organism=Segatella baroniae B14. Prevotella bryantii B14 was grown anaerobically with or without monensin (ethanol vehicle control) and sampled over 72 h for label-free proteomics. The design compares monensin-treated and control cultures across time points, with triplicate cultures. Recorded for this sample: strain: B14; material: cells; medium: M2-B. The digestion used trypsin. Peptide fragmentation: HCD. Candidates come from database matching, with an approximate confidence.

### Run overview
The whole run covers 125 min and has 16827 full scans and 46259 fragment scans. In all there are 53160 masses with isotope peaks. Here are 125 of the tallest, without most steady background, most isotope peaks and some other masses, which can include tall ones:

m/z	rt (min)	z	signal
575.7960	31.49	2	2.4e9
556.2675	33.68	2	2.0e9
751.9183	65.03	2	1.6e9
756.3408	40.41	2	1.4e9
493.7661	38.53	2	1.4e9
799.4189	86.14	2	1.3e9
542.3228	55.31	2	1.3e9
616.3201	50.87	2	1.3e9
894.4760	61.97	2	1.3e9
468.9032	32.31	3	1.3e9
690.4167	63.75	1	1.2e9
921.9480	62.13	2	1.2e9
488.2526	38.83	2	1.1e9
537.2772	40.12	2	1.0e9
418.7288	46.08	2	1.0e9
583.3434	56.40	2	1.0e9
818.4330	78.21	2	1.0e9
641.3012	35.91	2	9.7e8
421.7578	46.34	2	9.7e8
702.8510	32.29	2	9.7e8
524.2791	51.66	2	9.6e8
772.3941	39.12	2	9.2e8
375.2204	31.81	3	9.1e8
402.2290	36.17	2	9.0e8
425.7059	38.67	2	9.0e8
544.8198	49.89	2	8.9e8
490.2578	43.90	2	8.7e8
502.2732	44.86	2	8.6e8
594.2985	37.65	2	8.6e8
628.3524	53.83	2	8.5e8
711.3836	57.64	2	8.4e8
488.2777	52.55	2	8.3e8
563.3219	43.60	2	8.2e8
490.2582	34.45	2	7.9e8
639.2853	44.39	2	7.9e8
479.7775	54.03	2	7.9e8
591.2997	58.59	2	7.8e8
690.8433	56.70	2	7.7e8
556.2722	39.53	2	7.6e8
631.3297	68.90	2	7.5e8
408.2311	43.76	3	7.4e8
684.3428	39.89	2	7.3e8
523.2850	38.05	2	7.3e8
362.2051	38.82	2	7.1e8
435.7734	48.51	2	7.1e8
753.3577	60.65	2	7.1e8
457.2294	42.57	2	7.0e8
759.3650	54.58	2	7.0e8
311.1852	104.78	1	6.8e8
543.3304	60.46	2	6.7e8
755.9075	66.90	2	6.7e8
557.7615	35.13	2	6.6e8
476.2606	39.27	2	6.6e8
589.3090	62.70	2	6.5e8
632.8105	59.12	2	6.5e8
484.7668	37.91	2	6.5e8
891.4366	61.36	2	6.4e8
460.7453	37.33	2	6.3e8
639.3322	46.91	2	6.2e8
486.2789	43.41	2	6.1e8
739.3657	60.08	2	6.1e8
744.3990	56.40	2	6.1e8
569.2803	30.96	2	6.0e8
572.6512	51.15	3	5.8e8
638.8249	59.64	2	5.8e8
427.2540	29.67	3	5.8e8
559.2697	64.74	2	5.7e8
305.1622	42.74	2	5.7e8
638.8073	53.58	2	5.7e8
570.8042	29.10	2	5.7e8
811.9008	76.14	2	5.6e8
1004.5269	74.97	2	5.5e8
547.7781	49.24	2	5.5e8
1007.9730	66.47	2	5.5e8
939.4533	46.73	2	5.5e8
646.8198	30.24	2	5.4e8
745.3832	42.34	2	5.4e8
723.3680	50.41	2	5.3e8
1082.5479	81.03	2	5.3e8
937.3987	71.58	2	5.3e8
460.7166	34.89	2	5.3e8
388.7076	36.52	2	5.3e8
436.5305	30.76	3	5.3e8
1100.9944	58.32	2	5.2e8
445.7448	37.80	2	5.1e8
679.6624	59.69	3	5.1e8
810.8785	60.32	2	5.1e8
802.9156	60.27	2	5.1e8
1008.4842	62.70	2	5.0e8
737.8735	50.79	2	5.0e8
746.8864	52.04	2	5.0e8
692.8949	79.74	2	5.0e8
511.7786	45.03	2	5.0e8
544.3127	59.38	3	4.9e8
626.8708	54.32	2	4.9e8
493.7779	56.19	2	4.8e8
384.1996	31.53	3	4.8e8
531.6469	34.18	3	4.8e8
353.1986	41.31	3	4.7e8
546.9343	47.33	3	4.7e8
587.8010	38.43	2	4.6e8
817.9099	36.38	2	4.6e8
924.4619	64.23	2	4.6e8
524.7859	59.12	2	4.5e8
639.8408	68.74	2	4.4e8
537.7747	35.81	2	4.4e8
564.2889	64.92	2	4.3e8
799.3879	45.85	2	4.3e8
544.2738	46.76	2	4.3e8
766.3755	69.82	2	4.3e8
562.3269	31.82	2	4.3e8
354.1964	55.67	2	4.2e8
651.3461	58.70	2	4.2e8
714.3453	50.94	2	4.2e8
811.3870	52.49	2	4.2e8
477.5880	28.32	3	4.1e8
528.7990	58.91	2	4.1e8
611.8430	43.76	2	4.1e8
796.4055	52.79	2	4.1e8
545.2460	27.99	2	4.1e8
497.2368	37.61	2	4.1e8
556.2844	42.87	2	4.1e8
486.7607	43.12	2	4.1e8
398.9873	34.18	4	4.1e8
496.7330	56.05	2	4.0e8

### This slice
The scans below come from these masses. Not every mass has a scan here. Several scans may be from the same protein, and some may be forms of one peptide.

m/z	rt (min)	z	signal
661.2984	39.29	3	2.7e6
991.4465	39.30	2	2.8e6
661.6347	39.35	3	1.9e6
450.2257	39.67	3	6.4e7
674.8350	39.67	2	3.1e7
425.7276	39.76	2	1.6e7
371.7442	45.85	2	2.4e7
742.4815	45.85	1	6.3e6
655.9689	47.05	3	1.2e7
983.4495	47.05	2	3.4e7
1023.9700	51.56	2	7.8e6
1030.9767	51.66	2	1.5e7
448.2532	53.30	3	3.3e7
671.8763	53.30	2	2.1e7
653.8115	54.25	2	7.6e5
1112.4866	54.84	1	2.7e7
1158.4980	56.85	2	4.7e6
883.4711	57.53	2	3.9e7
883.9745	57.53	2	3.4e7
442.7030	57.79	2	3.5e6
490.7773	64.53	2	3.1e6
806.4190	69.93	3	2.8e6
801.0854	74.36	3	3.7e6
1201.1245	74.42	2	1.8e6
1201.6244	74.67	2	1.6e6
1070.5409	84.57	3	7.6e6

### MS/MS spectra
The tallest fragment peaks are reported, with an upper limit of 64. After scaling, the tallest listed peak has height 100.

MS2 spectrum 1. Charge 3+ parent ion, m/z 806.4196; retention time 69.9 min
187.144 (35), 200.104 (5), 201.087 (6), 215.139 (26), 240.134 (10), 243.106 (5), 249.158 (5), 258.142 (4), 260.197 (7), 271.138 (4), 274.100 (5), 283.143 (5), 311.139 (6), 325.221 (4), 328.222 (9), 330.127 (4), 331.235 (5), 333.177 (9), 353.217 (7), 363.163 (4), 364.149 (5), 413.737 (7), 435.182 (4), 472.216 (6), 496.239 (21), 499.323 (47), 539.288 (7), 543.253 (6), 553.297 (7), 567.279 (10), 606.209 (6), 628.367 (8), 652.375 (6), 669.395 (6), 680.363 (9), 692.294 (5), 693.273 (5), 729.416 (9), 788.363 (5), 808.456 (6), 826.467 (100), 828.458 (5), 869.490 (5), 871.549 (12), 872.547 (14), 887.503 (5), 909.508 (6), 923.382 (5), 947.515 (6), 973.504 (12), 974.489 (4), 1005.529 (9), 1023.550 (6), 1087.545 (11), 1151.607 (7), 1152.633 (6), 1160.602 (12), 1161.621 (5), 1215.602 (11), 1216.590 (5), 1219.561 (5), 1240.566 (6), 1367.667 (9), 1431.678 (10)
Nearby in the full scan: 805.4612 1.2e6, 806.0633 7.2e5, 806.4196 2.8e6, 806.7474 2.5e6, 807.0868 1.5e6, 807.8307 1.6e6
First choice: TLIANGVFAVSEGANM(ox)PTEPAAIK [0.99]
Interpreted peaks:
ion	m/z
a2	187.144
b2	215.139
int. PAA	240.134
y2	260.197
int. NGV	271.138
b3	328.222
y3	331.235
int. PAAI	353.217
y8²⁺	413.737
int. PTEPA	496.239
y5	499.323
b6-NH3	553.297
int. PTEPAA	567.279
y6	628.367
b7	669.395
y7	729.416
y8-H2O	808.456
y8	826.467
b9-H2O	869.490
b9	887.503
y9-CH4SO	909.508
y9	973.504
y10-CH4SO	1023.550
y10	1087.545
y12-CH4SO	1151.607
y12	1215.602
y14	1431.678

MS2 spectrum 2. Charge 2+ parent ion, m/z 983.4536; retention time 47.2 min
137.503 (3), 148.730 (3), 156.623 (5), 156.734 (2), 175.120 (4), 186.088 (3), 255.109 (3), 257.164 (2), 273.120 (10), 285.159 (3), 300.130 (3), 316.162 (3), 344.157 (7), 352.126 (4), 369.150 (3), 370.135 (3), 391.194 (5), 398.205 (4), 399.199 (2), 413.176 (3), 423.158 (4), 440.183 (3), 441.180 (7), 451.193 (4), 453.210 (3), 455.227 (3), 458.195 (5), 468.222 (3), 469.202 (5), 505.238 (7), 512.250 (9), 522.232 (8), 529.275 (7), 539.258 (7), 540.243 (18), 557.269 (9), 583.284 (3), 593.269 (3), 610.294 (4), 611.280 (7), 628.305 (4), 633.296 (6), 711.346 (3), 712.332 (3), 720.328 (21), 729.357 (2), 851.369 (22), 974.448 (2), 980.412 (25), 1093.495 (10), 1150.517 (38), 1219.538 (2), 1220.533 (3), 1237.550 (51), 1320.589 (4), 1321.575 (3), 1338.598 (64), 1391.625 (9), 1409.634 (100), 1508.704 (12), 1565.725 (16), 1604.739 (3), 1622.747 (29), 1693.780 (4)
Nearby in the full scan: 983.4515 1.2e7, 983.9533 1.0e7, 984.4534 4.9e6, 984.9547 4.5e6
First choice: ASNAGGVATSGLEMSQNSER [0.99]
Interpreted peaks:
ion	m/z
y1	175.120
int. NA	186.088
b3-H2O	255.109
b3	273.120
int. NAGG	300.130
a4	316.162
b4	344.157
y3	391.194
b6	458.195
y4	505.238
a7	529.275
b7-H2O	539.258
b7-NH3	540.243
b7	557.269
b8-H2O	610.294
b8-NH3	611.280
b8	628.305
y5	633.296
b9-H2O	711.346
b9-NH3	712.332
y6	720.328
b9	729.357
y7	851.369
precursor-H2O²⁺	974.448
y8	980.412
y9	1093.495
y10	1150.517
y11-H2O	1219.538
y11-NH3	1220.533
y11	1237.550
y12-H2O	1320.589
y12-NH3	1321.575
y12	1338.598
y13-H2O	1391.625
y13	1409.634
y14	1508.704
y15	1565.725
y16-H2O	1604.739
y16	1622.747
y17	1693.780

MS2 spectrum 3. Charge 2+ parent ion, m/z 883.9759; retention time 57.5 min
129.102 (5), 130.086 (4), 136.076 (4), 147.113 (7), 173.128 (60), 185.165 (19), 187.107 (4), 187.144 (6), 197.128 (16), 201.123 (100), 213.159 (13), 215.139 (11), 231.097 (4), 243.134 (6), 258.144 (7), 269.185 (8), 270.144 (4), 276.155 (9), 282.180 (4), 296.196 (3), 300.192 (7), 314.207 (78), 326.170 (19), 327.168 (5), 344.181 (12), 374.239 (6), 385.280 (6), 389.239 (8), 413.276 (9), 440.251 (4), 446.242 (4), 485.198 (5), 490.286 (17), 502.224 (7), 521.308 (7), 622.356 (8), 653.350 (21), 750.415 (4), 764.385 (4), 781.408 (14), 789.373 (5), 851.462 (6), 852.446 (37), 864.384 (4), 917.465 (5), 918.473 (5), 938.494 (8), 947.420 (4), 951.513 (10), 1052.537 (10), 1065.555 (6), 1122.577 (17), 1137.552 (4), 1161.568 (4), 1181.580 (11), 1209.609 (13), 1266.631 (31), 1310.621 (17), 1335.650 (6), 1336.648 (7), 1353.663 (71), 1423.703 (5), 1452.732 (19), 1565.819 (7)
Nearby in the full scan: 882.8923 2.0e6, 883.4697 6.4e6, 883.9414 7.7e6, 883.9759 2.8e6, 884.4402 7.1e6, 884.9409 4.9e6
First choice: TVLVSGSGNVAQYTIEK selected as M+1 [0.99]
Interpreted peaks:
ion	m/z
y1-H2O	129.102
y1-NH3	130.086
Y immonium	136.076
y1	147.113
a2	173.128
int. VL-CO	185.165
int. VS	187.107
int. TI-CO	187.144
int. TI-H2O	197.128
b2	201.123
int. VL	213.159
int. TI	215.139
int. IE	243.134
y2-H2O	258.144
y2	276.155
int. LVS-H2O	282.180
b3-H2O	296.196
int. LVS	300.192
b3	314.207
int. TIE-H2O	326.170
int. TIE	344.181
a4	385.280
y3	389.239
b4	413.276
y4	490.286
y5	653.350
y6-NH3	764.385
y6	781.408
y7	852.446
y8	951.513
y9	1065.555
y10	1122.577
y11	1209.609
y12	1266.631
y13-H2O	1335.650
y13-NH3	1336.648
y13	1353.663
y14	1452.732
y15	1565.819

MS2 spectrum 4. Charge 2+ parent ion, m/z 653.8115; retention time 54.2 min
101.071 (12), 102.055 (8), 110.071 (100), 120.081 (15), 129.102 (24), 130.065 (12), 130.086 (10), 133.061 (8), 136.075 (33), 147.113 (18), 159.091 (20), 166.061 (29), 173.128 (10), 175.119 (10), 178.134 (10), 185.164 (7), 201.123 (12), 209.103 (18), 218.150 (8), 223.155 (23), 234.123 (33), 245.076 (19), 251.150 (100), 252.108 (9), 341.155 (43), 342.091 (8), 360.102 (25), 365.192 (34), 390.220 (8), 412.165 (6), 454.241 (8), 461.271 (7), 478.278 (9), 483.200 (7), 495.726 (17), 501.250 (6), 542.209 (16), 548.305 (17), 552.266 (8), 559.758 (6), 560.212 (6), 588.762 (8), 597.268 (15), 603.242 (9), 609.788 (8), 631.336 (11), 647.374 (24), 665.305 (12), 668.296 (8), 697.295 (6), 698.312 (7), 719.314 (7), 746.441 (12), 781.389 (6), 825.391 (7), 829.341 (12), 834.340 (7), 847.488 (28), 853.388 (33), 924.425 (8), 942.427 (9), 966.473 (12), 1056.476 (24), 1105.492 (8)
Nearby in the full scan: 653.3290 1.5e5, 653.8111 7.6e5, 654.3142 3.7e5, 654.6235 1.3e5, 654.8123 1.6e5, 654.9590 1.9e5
First choice: LHNIMDEIHAN [0.99]
Interpreted peaks:
ion	m/z
E immonium	102.055
H immonium	110.071
y1	133.061
int. HA	209.103
a2	223.155
int. DE	245.076
b2	251.150
int. HN	252.108
y3	341.155
b3	365.192
y4	454.241
b4	478.278
b9²⁺	552.266
y10-NH3²⁺	588.762
y10²⁺	597.268
y6	698.312
a7	825.391
y7	829.341
b7	853.388
y8-H2O	924.425
y8	942.427
b8	966.473
y9	1056.476

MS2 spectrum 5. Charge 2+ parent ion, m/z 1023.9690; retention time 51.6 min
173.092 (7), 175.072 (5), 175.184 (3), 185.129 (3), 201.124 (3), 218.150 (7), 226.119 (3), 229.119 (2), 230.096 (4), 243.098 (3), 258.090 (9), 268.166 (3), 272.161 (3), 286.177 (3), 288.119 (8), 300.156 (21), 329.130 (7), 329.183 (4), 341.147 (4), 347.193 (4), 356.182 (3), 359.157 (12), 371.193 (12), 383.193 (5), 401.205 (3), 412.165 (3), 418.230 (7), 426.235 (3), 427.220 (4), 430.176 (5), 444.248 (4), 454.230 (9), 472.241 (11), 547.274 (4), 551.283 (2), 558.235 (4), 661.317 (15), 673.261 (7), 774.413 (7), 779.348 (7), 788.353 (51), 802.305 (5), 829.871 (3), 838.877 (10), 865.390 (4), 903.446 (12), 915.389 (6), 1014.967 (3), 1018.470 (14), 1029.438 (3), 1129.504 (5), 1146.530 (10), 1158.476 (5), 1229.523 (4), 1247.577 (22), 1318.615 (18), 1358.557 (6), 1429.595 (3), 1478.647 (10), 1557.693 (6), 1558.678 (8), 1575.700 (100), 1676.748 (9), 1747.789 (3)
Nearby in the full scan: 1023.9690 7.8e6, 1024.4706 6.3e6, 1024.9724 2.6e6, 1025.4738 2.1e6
First choice: ADIATPC(cam)ATQDEINEAEAK [0.99]
Interpreted peaks:
ion	m/z
int. AT	173.092
int. IA	185.129
y2-NH3	201.124
y2	218.150
int. DI	229.119
int. PC(cam)-CO	230.096
int. PC(cam)	258.090
int. IAT-H2O	268.166
a3	272.161
int. IAT	286.177
b3	300.156
int. PC(cam)A	329.130
y3-H2O	329.183
y3	347.193
b4	371.193
y4-NH3	401.205
y4	418.230
int. ATPC(cam)	430.176
a5	444.248
b5-H2O	454.230
b5	472.241
y5	547.274
b6-H2O	551.283
int. PC(cam)ATQ	558.235
y6	661.317
int. PC(cam)ATQD	673.261
y14-H2O²⁺	779.348
y14²⁺	788.353
y15-H2O²⁺	829.871
y15²⁺	838.877
y16-H2O²⁺	865.390
y8	903.446
precursor-H2O²⁺	1014.967
y9	1018.470
y10-NH3	1129.504
y10	1146.530
y11	1247.577
y12	1318.615
y13	1478.647
y14-H2O	1557.693
y14-NH3	1558.678
y14	1575.700
y15	1676.748
y16	1747.789

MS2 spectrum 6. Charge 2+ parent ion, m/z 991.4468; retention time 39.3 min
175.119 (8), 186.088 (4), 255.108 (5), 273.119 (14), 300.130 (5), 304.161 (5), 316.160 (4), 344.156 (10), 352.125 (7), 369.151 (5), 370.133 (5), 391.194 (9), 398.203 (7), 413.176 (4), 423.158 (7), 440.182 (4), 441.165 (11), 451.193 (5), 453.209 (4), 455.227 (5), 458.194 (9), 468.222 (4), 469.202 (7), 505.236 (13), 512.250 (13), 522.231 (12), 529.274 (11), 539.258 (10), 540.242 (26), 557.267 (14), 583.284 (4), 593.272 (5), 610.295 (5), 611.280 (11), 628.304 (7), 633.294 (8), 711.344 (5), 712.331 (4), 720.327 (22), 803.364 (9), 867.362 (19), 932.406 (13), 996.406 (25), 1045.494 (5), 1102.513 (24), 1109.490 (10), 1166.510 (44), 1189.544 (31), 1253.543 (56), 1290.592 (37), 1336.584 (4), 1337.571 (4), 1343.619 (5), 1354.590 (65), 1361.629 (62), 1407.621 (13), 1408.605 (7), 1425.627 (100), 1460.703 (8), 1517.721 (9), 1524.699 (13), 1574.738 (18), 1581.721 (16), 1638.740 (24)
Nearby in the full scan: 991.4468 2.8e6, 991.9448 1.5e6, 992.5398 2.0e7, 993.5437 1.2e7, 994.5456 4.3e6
Against scan 2, the neutral mass is about 15.99 Da heavier. The peaks in common include that scan's b6, b7, b8, y1, y3, y4, y5 and y6. Shifted by that mass: scan 2's y7 to 867.362, y8 to 996.406, y9 to 1109.490, y10 to 1166.510, y11 to 1253.543.
First choice: ASNAGGVATSGLEM(ox)SQNSER [0.99]
Interpreted peaks:
ion	m/z
y1	175.119
int. NA	186.088
b3-H2O	255.108
b3	273.119
int. NAGG	300.130
y2	304.161
a4	316.160
b4	344.156
y3	391.194
b6	458.194
y4	505.236
a7	529.274
b7-H2O	539.258
b7-NH3	540.242
b7	557.267
b8-H2O	610.295
b8-NH3	611.280
b8	628.304
y5	633.294
b9-H2O	711.344
b9-NH3	712.331
y6	720.327
y7-CH4SO	803.364
y7	867.362
y8-CH4SO	932.406
y8	996.406
y9-CH4SO	1045.494
y10-CH4SO	1102.513
y9	1109.490
y10	1166.510
y11-CH4SO	1189.544
y11	1253.543
y12-CH4SO	1290.592
y12-H2O	1336.584
y12-NH3	1337.571
y12	1354.590
y13-CH4SO	1361.629
y13-H2O	1407.621
y13-NH3	1408.605
y13	1425.627
y14-CH4SO	1460.703
y15-CH4SO	1517.721
y14	1524.699
y16-CH4SO	1574.738
y15	1581.721
y16	1638.740

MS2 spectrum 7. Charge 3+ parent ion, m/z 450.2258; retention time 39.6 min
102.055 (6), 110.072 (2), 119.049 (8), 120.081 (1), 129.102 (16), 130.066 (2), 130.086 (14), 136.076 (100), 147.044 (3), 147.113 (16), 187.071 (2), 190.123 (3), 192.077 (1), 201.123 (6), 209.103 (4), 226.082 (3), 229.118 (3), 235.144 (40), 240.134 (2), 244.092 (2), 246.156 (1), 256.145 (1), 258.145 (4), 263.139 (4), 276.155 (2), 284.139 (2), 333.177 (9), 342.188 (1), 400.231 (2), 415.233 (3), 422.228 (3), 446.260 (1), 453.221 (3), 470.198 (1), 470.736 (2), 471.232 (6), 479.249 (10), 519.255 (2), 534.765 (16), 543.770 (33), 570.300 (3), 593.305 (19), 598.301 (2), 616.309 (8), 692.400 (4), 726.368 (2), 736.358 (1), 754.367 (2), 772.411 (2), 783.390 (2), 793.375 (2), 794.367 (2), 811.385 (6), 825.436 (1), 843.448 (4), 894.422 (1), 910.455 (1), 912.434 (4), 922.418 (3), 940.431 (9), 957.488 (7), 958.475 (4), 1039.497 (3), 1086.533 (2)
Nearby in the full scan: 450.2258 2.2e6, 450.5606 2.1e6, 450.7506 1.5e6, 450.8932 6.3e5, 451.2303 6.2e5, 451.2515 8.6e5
First choice: YVENARPWGEK [0.99]
Interpreted peaks:
ion	m/z
E immonium	102.055
y1-H2O	129.102
y2-NH3²⁺	130.066
y1-NH3	130.086
Y immonium	136.076
y1	147.113
int. GE	187.071
int. VE-CO	201.123
int. EN-H2O	226.082
int. VE	229.118
a2	235.144
int. EN	244.092
int. PW-CO	256.145
y2-H2O	258.145
b2	263.139
y2	276.155
int. PW	284.139
y3	333.177
int. NAR	342.188
y7²⁺	422.228
y8-NH3²⁺	470.736
int. ENAR	471.232
y8²⁺	479.249
y4	519.255
y9-H2O²⁺	534.765
y9²⁺	543.770
y10²⁺	593.305
y5-H2O	598.301
y5	616.309
y6	772.411
y7-H2O	825.436
y7	843.448
y8	957.488
y9	1086.533

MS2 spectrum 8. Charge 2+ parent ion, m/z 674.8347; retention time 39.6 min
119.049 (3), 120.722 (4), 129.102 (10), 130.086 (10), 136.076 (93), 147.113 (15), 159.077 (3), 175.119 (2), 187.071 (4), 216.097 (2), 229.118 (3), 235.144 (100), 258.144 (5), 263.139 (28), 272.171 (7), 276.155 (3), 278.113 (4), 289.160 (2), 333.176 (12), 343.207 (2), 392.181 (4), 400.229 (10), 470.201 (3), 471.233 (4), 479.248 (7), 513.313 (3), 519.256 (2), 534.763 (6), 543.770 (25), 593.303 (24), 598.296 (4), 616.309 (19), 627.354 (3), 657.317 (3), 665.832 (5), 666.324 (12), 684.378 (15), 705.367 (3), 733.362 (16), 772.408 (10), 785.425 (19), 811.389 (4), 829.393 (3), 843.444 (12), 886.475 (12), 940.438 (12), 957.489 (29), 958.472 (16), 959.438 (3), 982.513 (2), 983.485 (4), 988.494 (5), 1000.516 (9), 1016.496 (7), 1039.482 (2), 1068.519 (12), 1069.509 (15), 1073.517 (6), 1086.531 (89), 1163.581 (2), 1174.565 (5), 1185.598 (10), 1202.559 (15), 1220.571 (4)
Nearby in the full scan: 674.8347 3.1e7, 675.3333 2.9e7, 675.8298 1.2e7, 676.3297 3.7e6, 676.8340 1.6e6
The same neutral mass as scan 7, in a different charge state and at about the same time. Recurring here: that scan's y5, y6, y7, y8, y8²⁺, y9, y9²⁺ and y10²⁺.
First choice: YVENARPWGEK [0.99]
Interpreted peaks:
ion	m/z
y1-H2O	129.102
y1-NH3	130.086
Y immonium	136.076
y1	147.113
int. VE	229.118
a2	235.144
y2-H2O	258.144
b2	263.139
y2	276.155
y3	333.176
b3	392.181
int. PWGE	470.201
int. ENAR	471.233
y8²⁺	479.248
y4	519.256
y9-H2O²⁺	534.763
y9²⁺	543.770
y10²⁺	593.303
y5-H2O	598.296
y5	616.309
precursor-H2O²⁺	665.832
precursor-NH3²⁺	666.324
a6	705.367
b6	733.362
y6	772.408
y7	843.444
y8	957.489
a8	988.494
b8	1016.496
y9-H2O	1068.519
y9-NH3	1069.509
b9	1073.517
y9	1086.531
a10	1174.565
y10	1185.598
b10	1202.559
Another precursor seems to contribute: GEYNTTGNLGAPR [z=2] - y1 175.119, b2 187.071, y2 272.171, y3 343.207, y4 400.229, y5 513.313, y6 627.354, y7 684.378, y8 785.425, y9 886.475, y10 1000.516, y11 1163.581

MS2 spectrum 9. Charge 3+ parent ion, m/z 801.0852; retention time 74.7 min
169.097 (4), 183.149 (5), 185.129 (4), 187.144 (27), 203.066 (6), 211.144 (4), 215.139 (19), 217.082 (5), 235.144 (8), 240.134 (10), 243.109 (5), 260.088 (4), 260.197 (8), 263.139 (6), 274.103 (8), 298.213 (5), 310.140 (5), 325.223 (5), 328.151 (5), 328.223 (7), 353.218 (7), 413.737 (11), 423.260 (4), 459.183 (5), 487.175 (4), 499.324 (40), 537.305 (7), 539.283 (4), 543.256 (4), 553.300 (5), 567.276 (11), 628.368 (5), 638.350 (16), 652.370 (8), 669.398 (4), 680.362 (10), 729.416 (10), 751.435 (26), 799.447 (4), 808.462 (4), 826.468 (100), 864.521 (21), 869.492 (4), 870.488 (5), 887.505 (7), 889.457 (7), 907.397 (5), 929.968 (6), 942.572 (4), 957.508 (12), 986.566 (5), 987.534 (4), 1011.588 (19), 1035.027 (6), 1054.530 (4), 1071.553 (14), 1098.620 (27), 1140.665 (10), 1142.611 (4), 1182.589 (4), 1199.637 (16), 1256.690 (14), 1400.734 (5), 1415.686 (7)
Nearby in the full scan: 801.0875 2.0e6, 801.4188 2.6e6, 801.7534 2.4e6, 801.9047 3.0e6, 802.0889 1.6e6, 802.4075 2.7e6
Against scan 1, the neutral mass is about 16.00 Da lighter. The peaks in common include that scan's b7, b9, y2, y5, y6, y7, y8 and y8²⁺. Shifted by that mass: scan 1's y9 to 957.508, y10 to 1071.553, y14 to 1415.686.
First choice: TLIANGVFAVSEGANMPTEPAAIK [0.99]
Interpreted peaks:
ion	m/z
int. PA	169.097
int. IA	185.129
a2	187.144
b2	215.139
int. SE	217.082
int. PAA	240.134
int. ANG	243.109
y2	260.197
int. SEG	274.103
int. LIA	298.213
int. PTE-H2O	310.140
int. PTE	328.151
b3	328.223
int. PAAI	353.218
y8²⁺	413.737
y5	499.324
b6-NH3	553.300
int. PTEPAA	567.276
y6	628.368
b7-NH3	652.370
b7	669.398
y7	729.416
y8-H2O	808.462
y8	826.468
b9-H2O	869.492
b9	887.505
y9	957.508
b10	986.566
y10-NH3	1054.530
y10	1071.553
y12-NH3	1182.589
y14	1415.686

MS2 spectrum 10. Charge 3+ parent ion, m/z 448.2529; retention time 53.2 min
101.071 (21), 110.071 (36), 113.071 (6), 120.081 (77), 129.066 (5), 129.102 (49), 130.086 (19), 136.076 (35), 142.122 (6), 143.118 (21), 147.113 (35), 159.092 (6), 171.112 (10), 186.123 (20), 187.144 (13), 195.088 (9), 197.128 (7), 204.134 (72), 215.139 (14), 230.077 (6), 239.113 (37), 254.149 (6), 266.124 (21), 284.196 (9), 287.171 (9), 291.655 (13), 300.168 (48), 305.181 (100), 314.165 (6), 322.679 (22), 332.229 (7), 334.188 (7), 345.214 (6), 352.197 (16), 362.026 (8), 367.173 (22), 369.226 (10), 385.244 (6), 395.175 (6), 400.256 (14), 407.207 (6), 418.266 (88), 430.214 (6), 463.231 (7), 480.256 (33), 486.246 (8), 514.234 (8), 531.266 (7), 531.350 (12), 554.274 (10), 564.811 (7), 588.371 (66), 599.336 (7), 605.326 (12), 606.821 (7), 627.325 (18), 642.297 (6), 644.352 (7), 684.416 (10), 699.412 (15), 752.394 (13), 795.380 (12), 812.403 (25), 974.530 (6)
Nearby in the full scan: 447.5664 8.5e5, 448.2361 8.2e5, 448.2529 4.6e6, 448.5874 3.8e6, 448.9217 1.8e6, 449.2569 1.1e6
First choice: LTHQFQGILTGK [0.99]
Interpreted peaks:
ion	m/z
Q immonium	101.071
H immonium	110.071
F immonium	120.081
y1-H2O	129.102
y1-NH3	130.086
int. GI-CO	143.118
y1	147.113
int. GI	171.112
y2-H2O	186.123
a2	187.144
b2-H2O	197.128
y2	204.134
b2	215.139
int. TH	239.113
int. HQ	266.124
int. GIL	284.196
y3-H2O	287.171
y3	305.181
b5²⁺	314.165
b3-H2O	334.188
b3	352.197
int. THQ	367.173
int. GILT	385.244
y4-H2O	400.256
y4	418.266
b4-NH3	463.231
b4	480.256
y5	531.350
y10²⁺	564.811
y6	588.371
y11-NH3²⁺	606.821
b5	627.325
b7-NH3	795.380
b7	812.403
y9-NH3	974.530

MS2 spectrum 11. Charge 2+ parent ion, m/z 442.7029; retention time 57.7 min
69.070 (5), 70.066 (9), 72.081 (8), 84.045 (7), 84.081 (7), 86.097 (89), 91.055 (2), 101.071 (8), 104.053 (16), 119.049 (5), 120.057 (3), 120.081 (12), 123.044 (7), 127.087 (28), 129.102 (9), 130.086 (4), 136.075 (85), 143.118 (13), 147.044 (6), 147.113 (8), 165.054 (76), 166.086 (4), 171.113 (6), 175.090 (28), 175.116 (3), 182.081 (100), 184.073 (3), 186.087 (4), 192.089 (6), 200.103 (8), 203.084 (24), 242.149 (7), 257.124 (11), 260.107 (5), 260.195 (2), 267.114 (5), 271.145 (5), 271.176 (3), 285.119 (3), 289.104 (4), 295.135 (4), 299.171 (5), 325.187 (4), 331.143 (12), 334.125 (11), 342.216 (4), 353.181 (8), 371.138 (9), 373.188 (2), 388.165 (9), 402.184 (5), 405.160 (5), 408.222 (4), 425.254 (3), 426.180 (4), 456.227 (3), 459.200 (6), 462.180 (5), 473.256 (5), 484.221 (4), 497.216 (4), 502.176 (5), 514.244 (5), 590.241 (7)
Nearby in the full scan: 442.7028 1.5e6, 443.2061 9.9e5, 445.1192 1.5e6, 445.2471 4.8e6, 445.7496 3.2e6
First choice: AMMAQGIY [0.60]
Interpreted peaks:
ion	m/z
Q-NH3 immonium	84.045
L/I immonium	86.097
Q immonium	101.071
M immonium	104.053
Y immonium	136.075
int. GI-CO	143.118
int. GI	171.113
a2	175.090
y1	182.081
int. QG	186.087
int. AQ	200.103
b2	203.084
int. AQG	257.124
int. QGI	299.171
int. MAQ	331.143
b3	334.125
int. MAQG	388.165
b4	405.160
int. MMAQ	462.180
b6	590.241

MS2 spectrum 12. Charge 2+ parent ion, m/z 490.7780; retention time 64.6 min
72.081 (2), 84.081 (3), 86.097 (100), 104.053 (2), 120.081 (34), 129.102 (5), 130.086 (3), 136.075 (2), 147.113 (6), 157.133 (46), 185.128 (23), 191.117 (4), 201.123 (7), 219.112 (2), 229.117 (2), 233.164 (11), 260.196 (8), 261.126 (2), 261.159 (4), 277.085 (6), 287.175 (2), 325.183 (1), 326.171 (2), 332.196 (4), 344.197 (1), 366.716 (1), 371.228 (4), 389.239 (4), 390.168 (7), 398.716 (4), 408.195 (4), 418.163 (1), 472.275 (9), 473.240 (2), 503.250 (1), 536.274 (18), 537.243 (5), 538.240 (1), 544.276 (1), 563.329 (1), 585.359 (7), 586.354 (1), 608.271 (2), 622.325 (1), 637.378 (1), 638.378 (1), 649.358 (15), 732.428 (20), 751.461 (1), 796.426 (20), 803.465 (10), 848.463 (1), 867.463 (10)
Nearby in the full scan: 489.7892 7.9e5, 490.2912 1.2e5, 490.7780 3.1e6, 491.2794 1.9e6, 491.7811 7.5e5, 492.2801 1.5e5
First choice: LAFIM(ox)ELK [0.99]
Interpreted peaks:
ion	m/z
K-NH3 immonium	84.081
L/I immonium	86.097
M immonium	104.053
F immonium	120.081
y1-H2O	129.102
y1-NH3	130.086
y1	147.113
a2	157.133
b2	185.128
int. AF-CO	191.117
int. AF	219.112
int. FI-CO	233.164
y2	260.196
int. IM(ox)	261.126
int. FI	261.159
int. M(ox)E	277.085
y5²⁺	325.183
b3	332.196
y6-CH4SO²⁺	366.716
y3-H2O	371.228
y3	389.239
int. IM(ox)E	390.168
y6²⁺	398.716
int. FIM(ox)	408.195
y4-CH4SO	472.275
int. IM(ox)EL	503.250
y4	536.274
y5-CH4SO	585.359
y5	649.358
y6-CH4SO	732.428
y6	796.426
y7-CH4SO	803.465
y7	867.463

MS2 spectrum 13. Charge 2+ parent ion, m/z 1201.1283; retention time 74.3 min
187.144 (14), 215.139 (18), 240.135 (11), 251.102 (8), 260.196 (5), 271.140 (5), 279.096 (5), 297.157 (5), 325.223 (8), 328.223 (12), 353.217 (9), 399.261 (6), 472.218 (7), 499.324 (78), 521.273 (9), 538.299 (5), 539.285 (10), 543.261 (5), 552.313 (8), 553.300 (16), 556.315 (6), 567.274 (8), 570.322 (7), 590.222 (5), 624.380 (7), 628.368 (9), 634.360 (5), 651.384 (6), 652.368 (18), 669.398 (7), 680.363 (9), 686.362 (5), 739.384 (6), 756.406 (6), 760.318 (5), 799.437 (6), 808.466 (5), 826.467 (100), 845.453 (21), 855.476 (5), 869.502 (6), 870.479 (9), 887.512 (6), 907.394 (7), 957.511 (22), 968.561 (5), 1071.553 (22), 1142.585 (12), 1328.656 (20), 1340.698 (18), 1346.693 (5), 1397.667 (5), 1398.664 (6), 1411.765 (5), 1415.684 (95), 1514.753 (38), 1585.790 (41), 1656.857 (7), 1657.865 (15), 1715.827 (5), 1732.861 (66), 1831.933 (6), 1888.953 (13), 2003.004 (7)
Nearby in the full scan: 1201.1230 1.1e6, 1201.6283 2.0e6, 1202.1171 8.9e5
Same neutral mass as scan 9, in a different charge state and at about the same time. Shared peaks include scan 9's b7, y2, y5, y6, y8, y9, y10 and y14.
First choice: TLIANGVFAVSEGANMPTEPAAIK [0.99]
Interpreted peaks:
ion	m/z
a2	187.144
b2	215.139
int. PAA	240.135
y2	260.196
int. NGV	271.140
b3	328.223
int. PAAI	353.217
b4	399.261
y5	499.324
b6-H2O	552.313
b6-NH3	553.300
int. PTEPAA	567.274
b6	570.322
y6	628.368
b7-H2O	651.384
b7-NH3	652.368
b7	669.398
b8-NH3	799.437
y8-H2O	808.466
y8	826.467
b9-NH3	870.479
y9	957.511
b10-H2O	968.561
y10	1071.553
y11	1142.585
y13	1328.656
y14-H2O	1397.667
y14-NH3	1398.664
y14	1415.684
y15	1514.753
y16	1585.790
y17-NH3	1715.827
y17	1732.861
y18	1831.933
y19	1888.953
y20	2003.004

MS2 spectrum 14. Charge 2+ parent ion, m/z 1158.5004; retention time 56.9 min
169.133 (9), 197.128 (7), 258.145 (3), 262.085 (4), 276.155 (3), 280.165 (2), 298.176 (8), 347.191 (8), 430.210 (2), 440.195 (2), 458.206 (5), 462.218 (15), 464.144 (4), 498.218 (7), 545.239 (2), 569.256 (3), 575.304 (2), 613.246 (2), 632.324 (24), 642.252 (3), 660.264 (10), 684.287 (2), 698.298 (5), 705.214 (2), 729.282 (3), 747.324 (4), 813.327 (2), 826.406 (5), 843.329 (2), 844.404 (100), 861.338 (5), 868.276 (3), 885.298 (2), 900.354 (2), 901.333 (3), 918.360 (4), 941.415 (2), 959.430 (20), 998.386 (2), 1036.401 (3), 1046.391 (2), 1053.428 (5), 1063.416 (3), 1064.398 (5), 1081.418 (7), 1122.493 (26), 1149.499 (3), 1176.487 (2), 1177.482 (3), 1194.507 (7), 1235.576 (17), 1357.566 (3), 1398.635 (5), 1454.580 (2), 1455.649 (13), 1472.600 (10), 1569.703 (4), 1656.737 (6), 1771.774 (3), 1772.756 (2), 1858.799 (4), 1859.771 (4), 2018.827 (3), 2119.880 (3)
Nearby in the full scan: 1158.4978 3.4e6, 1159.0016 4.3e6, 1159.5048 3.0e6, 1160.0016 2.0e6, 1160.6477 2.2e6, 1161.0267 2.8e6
First choice: PVTC(cam)SDSNGYIYDPDGIDAEK [0.99]
Interpreted peaks:
ion	m/z
a2	169.133
b2	197.128
y2-H2O	258.145
int. TC(cam)	262.085
y2	276.155
b3-H2O	280.165
b3	298.176
y3	347.191
a4	430.210
b4-H2O	440.195
b4	458.206
y4	462.218
int. TC(cam)SD	464.144
int. PDGID	498.218
b5	545.239
int. PDGIDA	569.256
y5	575.304
y6	632.324
b6-H2O	642.252
b6	660.264
b7-H2O	729.282
b8-H2O	843.329
y8	844.404
b8	861.338
b9-H2O	900.354
b9-NH3	901.333
b9	918.360
y9-H2O	941.415
y9	959.430
a10	1053.428
b10-H2O	1063.416
b10-NH3	1064.398
b10	1081.418
y10	1122.493
precursor-H2O²⁺	1149.499
b11-H2O	1176.487
b11-NH3	1177.482
b11	1194.507
y11	1235.576
b12	1357.566
y12	1398.635
b13-H2O	1454.580
y13	1455.649
b13	1472.600
y14	1569.703
y15	1656.737
y16	1771.774
y17	1858.799
y18	2018.827
y19	2119.880

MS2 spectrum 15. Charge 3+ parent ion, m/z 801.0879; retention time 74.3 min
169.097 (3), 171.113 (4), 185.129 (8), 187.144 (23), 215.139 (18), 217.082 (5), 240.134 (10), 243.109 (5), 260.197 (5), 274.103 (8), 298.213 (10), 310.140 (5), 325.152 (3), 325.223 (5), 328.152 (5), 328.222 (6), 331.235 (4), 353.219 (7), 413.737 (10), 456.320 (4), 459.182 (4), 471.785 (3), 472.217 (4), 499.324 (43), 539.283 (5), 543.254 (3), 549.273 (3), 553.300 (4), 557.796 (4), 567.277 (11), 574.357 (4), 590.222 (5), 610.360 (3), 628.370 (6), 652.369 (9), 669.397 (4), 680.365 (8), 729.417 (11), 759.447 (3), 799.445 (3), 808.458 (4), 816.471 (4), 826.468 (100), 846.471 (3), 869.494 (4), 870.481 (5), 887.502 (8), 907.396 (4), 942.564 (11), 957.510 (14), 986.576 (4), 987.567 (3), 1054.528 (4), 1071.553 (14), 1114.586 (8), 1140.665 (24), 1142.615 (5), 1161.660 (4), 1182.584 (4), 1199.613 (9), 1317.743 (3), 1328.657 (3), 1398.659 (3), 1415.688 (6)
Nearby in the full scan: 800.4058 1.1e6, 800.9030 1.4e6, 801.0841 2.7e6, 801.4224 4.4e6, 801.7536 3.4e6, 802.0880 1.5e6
The same neutral mass as scan 13, in a different charge state and at about the same time. Recurring here: scan 13's y2, y5, y6, y8, y9, y10, y13 and y14.
First choice: TLIANGVFAVSEGANMPTEPAAIK [0.99]
Interpreted peaks:
ion	m/z
int. PA	169.097
int. AV	171.113
a2	187.144
b2	215.139
int. SE	217.082
int. PAA	240.134
int. ANG	243.109
y2	260.197
int. SEG	274.103
int. PTE-H2O	310.140
int. PTE	328.152
b3	328.222
y3	331.235
int. PAAI	353.219
y8²⁺	413.737
y5	499.324
b6-NH3	553.300
int. PTEPAA	567.277
y6-H2O	610.360
y6	628.370
b7-NH3	652.369
b7	669.397
y7	729.417
b8-NH3	799.445
y8-H2O	808.458
b8	816.471
y8	826.468
b9-H2O	869.494
b9-NH3	870.481
b9	887.502
y9	957.510
b10	986.576
y10-NH3	1054.528
y10	1071.553
y12-NH3	1182.584
y12	1199.613
y13	1328.657
y14-NH3	1398.659
y14	1415.688
Another precursor seems to contribute: LALYPTPATVVGTIGK [z=2] - b2 185.129, b3 298.213, y6 574.357, y10 942.564, y12 1140.665

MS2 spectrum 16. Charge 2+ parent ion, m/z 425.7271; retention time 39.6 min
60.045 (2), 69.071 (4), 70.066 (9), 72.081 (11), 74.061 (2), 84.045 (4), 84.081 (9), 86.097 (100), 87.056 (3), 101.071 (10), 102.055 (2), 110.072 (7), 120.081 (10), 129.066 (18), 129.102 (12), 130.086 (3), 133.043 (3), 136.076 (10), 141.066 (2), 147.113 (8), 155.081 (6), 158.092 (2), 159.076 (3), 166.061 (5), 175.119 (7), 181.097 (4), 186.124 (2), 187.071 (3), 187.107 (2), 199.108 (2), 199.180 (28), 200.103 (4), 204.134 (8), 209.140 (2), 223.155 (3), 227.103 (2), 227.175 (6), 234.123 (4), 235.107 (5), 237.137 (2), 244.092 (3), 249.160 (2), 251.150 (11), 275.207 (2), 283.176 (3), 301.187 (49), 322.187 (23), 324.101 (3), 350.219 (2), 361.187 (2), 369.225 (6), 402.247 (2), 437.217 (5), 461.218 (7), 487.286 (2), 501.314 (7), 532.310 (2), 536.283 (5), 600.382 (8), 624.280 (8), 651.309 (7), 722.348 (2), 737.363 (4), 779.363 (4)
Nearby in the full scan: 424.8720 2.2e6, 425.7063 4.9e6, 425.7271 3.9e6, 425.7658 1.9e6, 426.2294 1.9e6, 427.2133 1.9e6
First choice: ILYC(cam)PGK [0.99]
Interpreted peaks:
ion	m/z
P immonium	70.066
K-NH3 immonium	84.081
L/I immonium	86.097
y1-H2O	129.102
y1-NH3	130.086
C(cam) immonium	133.043
Y immonium	136.076
y1	147.113
int. PG	155.081
y2-H2O	186.124
y2-NH3	187.107
a2	199.180
y2	204.134
b2	227.175
y3-H2O	283.176
y3	301.187
int. YC(cam)	324.101
y4	461.218
y5	624.280
y6	737.363
Another precursor seems to contribute: AGADVDFR [z=2] - b2 129.066, y1 175.119, b3 200.103, y2 322.187, y3 437.217, y4 536.283, y5 651.309, y6 722.348, y7 779.363

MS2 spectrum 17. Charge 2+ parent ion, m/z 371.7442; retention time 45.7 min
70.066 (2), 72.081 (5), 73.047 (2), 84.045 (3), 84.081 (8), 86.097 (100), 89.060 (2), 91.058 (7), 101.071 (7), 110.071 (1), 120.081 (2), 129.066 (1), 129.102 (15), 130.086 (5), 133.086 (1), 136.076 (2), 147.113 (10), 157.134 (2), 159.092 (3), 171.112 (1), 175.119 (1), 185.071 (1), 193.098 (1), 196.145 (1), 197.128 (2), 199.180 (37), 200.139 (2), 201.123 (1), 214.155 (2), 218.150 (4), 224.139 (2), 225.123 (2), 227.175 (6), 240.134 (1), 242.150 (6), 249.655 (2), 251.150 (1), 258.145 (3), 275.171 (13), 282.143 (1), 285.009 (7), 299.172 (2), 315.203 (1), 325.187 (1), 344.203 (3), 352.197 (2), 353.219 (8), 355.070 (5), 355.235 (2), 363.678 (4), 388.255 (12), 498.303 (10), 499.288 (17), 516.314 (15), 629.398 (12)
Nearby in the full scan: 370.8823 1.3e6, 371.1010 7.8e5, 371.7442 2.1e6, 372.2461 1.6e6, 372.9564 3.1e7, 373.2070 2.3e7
First choice: LLQLGAK [0.99]
Interpreted peaks:
ion	m/z
Q-NH3 immonium	84.045
K-NH3 immonium	84.081
L/I immonium	86.097
Q immonium	101.071
int. GA	129.066
y1-H2O	129.102
y1-NH3	130.086
y1	147.113
int. LG	171.112
a2	199.180
y2-H2O	200.139
y2-NH3	201.123
int. LQ-CO	214.155
y2	218.150
b2	227.175
int. LQ	242.150
y3-NH3	258.145
y3	275.171
int. QLG	299.172
y6²⁺	315.203
b3	355.235
y4	388.255
y5-NH3	499.288
y5	516.314
y6	629.398

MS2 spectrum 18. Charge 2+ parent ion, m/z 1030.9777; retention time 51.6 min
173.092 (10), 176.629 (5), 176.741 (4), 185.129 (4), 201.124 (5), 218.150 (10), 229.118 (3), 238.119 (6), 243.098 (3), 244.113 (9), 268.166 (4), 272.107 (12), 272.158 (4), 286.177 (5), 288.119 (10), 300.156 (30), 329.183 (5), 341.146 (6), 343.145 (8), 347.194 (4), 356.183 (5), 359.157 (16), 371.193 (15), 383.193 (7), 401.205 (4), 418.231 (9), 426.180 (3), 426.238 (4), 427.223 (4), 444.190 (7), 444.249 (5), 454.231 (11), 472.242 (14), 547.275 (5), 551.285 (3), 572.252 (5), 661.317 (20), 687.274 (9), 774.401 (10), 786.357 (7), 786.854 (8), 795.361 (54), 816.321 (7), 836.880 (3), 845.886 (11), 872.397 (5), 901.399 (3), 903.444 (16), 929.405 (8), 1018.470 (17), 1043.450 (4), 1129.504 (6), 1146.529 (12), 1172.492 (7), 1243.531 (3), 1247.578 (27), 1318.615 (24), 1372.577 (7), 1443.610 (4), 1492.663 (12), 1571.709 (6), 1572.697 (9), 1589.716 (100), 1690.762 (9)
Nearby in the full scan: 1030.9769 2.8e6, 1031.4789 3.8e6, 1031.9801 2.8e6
Against scan 5, the neutral mass is about 14.02 Da heavier. The peaks in common include scan 5's y4, y5, y6, y8, y9, y10, y11 and y12. Moved by the same mass, divided by the ion's charge: that scan's y13 to 1492.663, y14 to 1589.716, y14²⁺ to 795.361, y15 to 1690.762, y15²⁺ to 845.886.
First choice: ADIATPC(pam)ATQDEINEAEAK [0.90]
Interpreted peaks:
ion	m/z
int. AT	173.092
int. IA	185.129
y2-NH3	201.124
y2	218.150
int. DI	229.118
int. PC(pam)-CO	244.113
int. IAT-H2O	268.166
int. PC(pam)	272.107
a3	272.158
int. IAT	286.177
b3	300.156
y3-H2O	329.183
int. PC(pam)A	343.145
y3	347.194
b4	371.193
y4-NH3	401.205
y4	418.231
int. ATPC(pam)	444.190
a5	444.249
b5-H2O	454.231
b5	472.242
y5	547.275
b6-H2O	551.285
int. PC(pam)ATQ	572.252
y6	661.317
int. PC(pam)ATQD	687.274
y7	774.401
y14-H2O²⁺	786.357
y14-NH3²⁺	786.854
y14²⁺	795.361
y15-H2O²⁺	836.880
y15²⁺	845.886
y16-H2O²⁺	872.397
y8	903.444
y9	1018.470
y10-NH3	1129.504
y10	1146.529
y11	1247.578
y12	1318.615
y13	1492.663
y14-H2O	1571.709
y14-NH3	1572.697
y14	1589.716
y15	1690.762

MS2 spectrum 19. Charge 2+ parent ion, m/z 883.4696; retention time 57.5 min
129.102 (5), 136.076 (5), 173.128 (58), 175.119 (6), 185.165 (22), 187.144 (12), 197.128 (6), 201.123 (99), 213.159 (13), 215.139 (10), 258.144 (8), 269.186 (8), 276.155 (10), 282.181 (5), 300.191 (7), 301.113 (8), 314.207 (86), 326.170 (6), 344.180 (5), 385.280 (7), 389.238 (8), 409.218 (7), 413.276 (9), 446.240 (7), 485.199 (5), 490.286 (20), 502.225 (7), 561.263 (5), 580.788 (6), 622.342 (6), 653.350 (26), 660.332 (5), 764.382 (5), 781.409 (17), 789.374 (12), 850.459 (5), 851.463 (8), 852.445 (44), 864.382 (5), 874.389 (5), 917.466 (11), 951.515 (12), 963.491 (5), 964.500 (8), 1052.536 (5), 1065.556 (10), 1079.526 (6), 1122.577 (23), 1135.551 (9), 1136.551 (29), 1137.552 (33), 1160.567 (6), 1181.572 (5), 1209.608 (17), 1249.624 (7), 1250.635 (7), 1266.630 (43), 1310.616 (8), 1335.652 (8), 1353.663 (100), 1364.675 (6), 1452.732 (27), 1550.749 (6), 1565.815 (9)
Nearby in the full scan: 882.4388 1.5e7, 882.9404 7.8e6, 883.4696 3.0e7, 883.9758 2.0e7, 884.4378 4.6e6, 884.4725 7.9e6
First choice: TVLVSGSGNVAQYTIEK [0.99]
Interpreted peaks:
ion	m/z
y1-H2O	129.102
Y immonium	136.076
a2	173.128
int. VL-CO	185.165
b2	201.123
int. VL	213.159
y2-H2O	258.144
y2	276.155
int. LVS-H2O	282.181
int. LVS	300.191
b3	314.207
a4	385.280
y3	389.238
b4	413.276
y4	490.286
y5	653.350
y6-NH3	764.382
y6	781.409
y7	852.445
y8	951.515
y9	1065.556
y10	1122.577
y11	1209.608
y12	1266.630
y13-H2O	1335.652
y13	1353.663
y14	1452.732
y15	1565.815
Another precursor seems to contribute: LTEIEENSTQTFNIK [z=2] - b2 215.139, b3 344.180, y7 851.463, y9 1052.536, y10 1181.572, y11 1310.616

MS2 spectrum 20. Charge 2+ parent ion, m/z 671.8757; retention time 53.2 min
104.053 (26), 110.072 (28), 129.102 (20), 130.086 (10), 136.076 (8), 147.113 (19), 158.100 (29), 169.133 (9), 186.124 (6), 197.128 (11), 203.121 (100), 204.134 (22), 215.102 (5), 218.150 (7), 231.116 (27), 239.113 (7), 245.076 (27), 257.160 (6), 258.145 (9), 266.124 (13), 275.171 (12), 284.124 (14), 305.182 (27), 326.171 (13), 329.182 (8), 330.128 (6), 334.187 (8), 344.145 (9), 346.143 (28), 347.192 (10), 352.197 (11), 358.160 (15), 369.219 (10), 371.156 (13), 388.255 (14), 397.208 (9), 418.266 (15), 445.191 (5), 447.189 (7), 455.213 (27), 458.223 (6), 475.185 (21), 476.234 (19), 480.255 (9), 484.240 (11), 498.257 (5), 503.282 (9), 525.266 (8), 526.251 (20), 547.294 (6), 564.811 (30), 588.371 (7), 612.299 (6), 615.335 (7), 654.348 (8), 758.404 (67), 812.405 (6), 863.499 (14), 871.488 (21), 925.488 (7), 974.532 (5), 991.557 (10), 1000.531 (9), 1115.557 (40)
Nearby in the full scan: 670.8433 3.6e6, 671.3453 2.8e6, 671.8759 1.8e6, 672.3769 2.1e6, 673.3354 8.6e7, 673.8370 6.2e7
Same neutral mass as scan 10, at another charge and at about the same time. The peaks in common include scan 10's b4, b7, y1, y2, y3, y4, y6 and y10²⁺.
First choice: LTHQFQGILTGK [0.99]
Interpreted peaks:
ion	m/z
H immonium	110.072
y1-H2O	129.102
y1-NH3	130.086
y1	147.113
y2-H2O	186.124
b2-H2O	197.128
y2	204.134
y3	305.182
b3-H2O	334.187
b3	352.197
y4	418.266
b4	480.255
y10²⁺	564.811
y6	588.371
y11²⁺	615.335
b7	812.405
y8	863.499
b8	925.488
y9-NH3	974.532
y9	991.557

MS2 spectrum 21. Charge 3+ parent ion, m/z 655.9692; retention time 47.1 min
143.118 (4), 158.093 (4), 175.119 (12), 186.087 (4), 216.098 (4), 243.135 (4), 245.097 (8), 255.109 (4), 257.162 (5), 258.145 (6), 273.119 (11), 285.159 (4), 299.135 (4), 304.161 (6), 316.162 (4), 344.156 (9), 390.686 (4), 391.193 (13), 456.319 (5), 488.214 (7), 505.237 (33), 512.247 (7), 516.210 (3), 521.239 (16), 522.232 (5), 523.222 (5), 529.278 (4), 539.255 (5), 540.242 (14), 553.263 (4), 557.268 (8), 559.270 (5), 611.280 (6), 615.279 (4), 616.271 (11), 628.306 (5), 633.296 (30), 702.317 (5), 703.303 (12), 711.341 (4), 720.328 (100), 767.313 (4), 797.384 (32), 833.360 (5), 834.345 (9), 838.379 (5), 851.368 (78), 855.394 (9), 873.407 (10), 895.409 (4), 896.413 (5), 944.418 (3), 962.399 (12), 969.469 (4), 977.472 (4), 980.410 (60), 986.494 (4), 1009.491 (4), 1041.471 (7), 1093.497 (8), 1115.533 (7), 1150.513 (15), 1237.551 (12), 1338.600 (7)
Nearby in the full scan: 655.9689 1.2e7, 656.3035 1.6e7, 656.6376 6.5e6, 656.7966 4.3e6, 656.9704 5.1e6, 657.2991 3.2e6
Same neutral mass as scan 2, at another charge and at about the same time. Shared peaks include that scan's y5, y6, y7, y8, y9, y10, y11 and y12.
First choice: ASNAGGVATSGLEMSQNSER [0.99]
Interpreted peaks:
ion	m/z
y1-NH3	158.093
y1	175.119
int. NA	186.087
int. SQ	216.098
int. LE	243.135
b3-H2O	255.109
int. SGL	258.145
b3	273.119
y2	304.161
a4	316.162
b4	344.156
y3	391.193
y4-NH3	488.214
y4	505.237
b7-H2O	539.255
b7-NH3	540.242
b7	557.268
b8-NH3	611.280
y5-H2O	615.279
y5-NH3	616.271
b8	628.306
y5	633.296
y6-H2O	702.317
y6-NH3	703.303
b9-H2O	711.341
y6	720.328
y7-H2O	833.360
y7-NH3	834.345
y7	851.368
b11-H2O	855.394
b11	873.407
y18-H2O²⁺	895.409
y8-H2O	962.399
b12-NH3	969.469
y8	980.410
b12	986.494
y9	1093.497
b13	1115.533
y10	1150.513
y11	1237.551
y12	1338.600
Another precursor seems to contribute: VGDPM(ox)PFYDQK [z=2] - b5 516.210, y4 553.263, y6 797.384, y7 944.418, y8 1041.471

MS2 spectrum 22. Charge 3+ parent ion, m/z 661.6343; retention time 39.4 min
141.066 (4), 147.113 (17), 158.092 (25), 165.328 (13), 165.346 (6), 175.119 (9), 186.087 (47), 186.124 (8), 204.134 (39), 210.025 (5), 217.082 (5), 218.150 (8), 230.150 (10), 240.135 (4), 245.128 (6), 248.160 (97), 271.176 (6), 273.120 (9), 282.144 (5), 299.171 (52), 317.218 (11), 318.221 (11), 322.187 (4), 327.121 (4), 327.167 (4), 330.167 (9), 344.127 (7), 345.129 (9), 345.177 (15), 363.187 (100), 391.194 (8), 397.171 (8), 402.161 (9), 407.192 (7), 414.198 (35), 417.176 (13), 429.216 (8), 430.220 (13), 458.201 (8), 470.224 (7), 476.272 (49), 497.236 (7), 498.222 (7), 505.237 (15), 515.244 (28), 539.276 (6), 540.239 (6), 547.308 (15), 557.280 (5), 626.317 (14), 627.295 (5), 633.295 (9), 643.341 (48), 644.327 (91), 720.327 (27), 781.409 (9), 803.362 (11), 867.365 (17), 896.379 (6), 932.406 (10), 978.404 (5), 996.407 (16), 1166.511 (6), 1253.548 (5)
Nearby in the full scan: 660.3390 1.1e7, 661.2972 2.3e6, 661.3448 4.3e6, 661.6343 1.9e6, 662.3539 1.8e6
First choice: ASNAGGVATSGLEM(ox)SQNSER selected as M+1 [0.99]
Interpreted peaks:
ion	m/z
b2-H2O	141.066
y1-NH3	158.092
y1	175.119
b3	273.120
y3	391.194
b6	458.201
y4	505.237
b7-NH3	540.239
y5	633.295
y6	720.327
y7-CH4SO	803.362
y7	867.365
y8-CH4SO	932.406
y8-H2O	978.404
y8	996.407
y10	1166.511
y11	1253.548

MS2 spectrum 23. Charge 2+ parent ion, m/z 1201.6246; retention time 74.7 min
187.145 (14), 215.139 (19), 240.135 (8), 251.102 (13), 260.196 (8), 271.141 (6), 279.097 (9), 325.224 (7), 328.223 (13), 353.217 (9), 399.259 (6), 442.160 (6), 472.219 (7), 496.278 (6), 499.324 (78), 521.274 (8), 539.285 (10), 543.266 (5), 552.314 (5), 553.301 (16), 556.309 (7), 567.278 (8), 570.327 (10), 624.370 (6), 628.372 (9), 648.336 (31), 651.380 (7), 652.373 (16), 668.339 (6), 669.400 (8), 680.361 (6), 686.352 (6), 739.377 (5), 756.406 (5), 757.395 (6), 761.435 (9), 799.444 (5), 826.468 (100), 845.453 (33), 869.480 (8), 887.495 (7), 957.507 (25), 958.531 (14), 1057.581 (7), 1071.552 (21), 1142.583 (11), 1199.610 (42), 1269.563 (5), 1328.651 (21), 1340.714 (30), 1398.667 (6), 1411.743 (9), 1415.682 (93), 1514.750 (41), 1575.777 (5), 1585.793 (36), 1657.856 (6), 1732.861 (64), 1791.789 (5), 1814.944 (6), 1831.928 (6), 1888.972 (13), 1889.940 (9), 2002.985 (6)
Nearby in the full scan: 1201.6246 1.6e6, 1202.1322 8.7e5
First choice: TLIANGVFAVSEGANMPTEPAAIK selected as M+1 [0.99]
Interpreted peaks:
ion	m/z
a2	187.145
b2	215.139
int. PAA	240.135
y2	260.196
int. NGV	271.141
b3	328.223
int. PAAI	353.217
b4	399.259
b5-NH3	496.278
y5	499.324
b6-H2O	552.314
b6-NH3	553.301
int. PTEPAA	567.278
b6	570.327
y6	628.372
b7-H2O	651.380
b7-NH3	652.373
b7	669.400
b8-NH3	799.444
y8	826.468
b9-H2O	869.480
b9	887.495
y9	957.507
y10	1071.552
y11	1142.583
y12	1199.610
y13	1328.651
y14-NH3	1398.667
y14	1415.682
y15	1514.750
b16	1575.777
y16	1585.793
y17	1732.861
y18	1831.928
y20	2002.985

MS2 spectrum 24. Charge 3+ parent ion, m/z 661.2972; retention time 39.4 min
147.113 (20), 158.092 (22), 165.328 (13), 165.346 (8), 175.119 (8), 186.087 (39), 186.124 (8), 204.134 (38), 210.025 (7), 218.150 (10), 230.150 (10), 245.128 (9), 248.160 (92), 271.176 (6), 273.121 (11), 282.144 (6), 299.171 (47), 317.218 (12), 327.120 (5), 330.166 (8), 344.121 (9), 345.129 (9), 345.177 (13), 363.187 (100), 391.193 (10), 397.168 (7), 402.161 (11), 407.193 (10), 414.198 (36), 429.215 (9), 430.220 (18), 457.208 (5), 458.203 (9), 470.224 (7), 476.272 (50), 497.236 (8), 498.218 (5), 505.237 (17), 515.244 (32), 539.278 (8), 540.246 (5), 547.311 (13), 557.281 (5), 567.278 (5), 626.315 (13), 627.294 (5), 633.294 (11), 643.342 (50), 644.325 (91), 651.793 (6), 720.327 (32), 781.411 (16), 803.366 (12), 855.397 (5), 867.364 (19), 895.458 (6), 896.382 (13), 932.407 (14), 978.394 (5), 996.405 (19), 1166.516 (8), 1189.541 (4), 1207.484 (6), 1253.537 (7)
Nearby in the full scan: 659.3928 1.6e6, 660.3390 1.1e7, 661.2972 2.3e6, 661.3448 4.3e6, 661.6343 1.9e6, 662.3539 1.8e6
The same neutral mass as scan 6, at another charge and at about the same time. Shared peaks include that scan's y3, y4, y5, y6, y7, y8, y10 and y11.
First choice: ASNAGGVATSGLEM(ox)SQNSER [0.99]
Interpreted peaks:
ion	m/z
y1-NH3	158.092
y1	175.119
a3	245.128
b3	273.121
y3	391.193
b6	458.203
y4	505.237
b7-NH3	540.246
y5	633.294
y6	720.327
y7-CH4SO	803.366
y17²⁺	855.397
y7	867.364
y8-CH4SO	932.407
y8-H2O	978.394
y8	996.405
y10	1166.516
y11-CH4SO	1189.541
y11	1253.537

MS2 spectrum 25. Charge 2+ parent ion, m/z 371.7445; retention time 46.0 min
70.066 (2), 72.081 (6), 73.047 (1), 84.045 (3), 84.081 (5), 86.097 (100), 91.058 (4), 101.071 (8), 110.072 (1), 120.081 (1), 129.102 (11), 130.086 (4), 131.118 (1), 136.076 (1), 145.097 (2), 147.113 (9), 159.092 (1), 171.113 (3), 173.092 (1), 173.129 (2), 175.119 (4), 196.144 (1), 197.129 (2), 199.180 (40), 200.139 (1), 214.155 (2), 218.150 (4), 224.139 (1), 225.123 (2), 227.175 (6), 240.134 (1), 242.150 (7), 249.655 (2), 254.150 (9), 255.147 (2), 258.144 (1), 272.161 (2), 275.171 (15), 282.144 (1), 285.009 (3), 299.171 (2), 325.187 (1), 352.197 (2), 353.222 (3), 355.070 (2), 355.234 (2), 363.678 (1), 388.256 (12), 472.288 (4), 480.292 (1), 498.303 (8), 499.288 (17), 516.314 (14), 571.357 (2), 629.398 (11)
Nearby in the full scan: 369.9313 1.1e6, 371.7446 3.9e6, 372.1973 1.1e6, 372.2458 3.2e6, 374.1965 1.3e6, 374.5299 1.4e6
The same precursor as scan 17 and at about the same time. The peaks in common include scan 17's b2, b3, y1, y2, y3, y4, y5 and y6.
First choice: LLQLGAK [0.99]
Interpreted peaks:
ion	m/z
Q-NH3 immonium	84.045
K-NH3 immonium	84.081
L/I immonium	86.097
Q immonium	101.071
y1-H2O	129.102
y1-NH3	130.086
y1	147.113
int. LG	171.113
a2	199.180
y2-H2O	200.139
int. LQ-CO	214.155
y2	218.150
b2	227.175
int. LQ	242.150
y3-NH3	258.144
y3	275.171
int. QLG	299.171
b3	355.234
y4	388.256
y5-NH3	499.288
y5	516.314
y6	629.398

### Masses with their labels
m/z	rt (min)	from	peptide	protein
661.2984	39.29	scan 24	ASNAGGVATSGLEM(ox)SQNSER	Glutamate dehydrogenase (D8DY57)
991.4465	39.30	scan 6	ASNAGGVATSGLEM(ox)SQNSER	Glutamate dehydrogenase (D8DY57)
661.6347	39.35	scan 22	ASNAGGVATSGLEM(ox)SQNSER selected as M+1	Glutamate dehydrogenase (D8DY57)
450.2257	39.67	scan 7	YVENARPWGEK	Glutamate dehydrogenase (D8DY57)
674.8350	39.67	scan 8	YVENARPWGEK	Glutamate dehydrogenase (D8DY57)
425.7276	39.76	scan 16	ILYC(cam)PGK	Glutamate dehydrogenase (D8DY57)
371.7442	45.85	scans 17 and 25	LLQLGAK	Glutamate dehydrogenase (D8DY57)
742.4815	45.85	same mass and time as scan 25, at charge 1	LLQLGAK	Glutamate dehydrogenase (D8DY57)
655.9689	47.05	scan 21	ASNAGGVATSGLEMSQNSER	Glutamate dehydrogenase (D8DY57)
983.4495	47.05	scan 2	ASNAGGVATSGLEMSQNSER	Glutamate dehydrogenase (D8DY57)
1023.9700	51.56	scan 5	ADIATPC(cam)ATQDEINEAEAK	Glutamate dehydrogenase (D8DY57)
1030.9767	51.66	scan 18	ADIATPC(pam)ATQDEINEAEAK	Glutamate dehydrogenase (D8DY57)
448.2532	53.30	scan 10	LTHQFQGILTGK	Glutamate dehydrogenase (D8DY57)
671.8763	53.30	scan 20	LTHQFQGILTGK	Glutamate dehydrogenase (D8DY57)
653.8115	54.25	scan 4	LHNIMDEIHAN	Glutamate dehydrogenase (D8DY57)
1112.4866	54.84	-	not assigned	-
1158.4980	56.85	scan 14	PVTC(cam)SDSNGYIYDPDGIDAEK	Glutamate dehydrogenase (D8DY57)
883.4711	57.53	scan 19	TVLVSGSGNVAQYTIEK	Glutamate dehydrogenase (D8DY57)
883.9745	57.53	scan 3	TVLVSGSGNVAQYTIEK selected as M+1	Glutamate dehydrogenase (D8DY57)
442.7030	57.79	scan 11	AMMAQGIY (uncertain)	Glutamate dehydrogenase (D8DY57), if the peptide is right
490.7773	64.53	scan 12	LAFIM(ox)ELK	Glutamate dehydrogenase (D8DY57)
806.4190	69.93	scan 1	TLIANGVFAVSEGANM(ox)PTEPAAIK	Glutamate dehydrogenase (D8DY57)
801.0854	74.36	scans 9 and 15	TLIANGVFAVSEGANMPTEPAAIK	Glutamate dehydrogenase (D8DY57)
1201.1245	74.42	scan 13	TLIANGVFAVSEGANMPTEPAAIK	Glutamate dehydrogenase (D8DY57)
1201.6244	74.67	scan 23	TLIANGVFAVSEGANMPTEPAAIK selected as M+1	Glutamate dehydrogenase (D8DY57)
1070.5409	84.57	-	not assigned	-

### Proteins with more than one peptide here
- Scans 1, 2, 3, 4, 5, 6, 7, 8, 9, 10, 12, 13, 14, 15, 16, 17, 18, 19, 20, 21, 22, 23, 24 and 25: 11 peptides of Glutamate dehydrogenase (PBR_2093, D8DY57, Segatella baroniae). These scans cover residues 182-193, 230-282, 300-353, 360-386 and 398-408 of its 444 residues. Scan 11 may belong here too.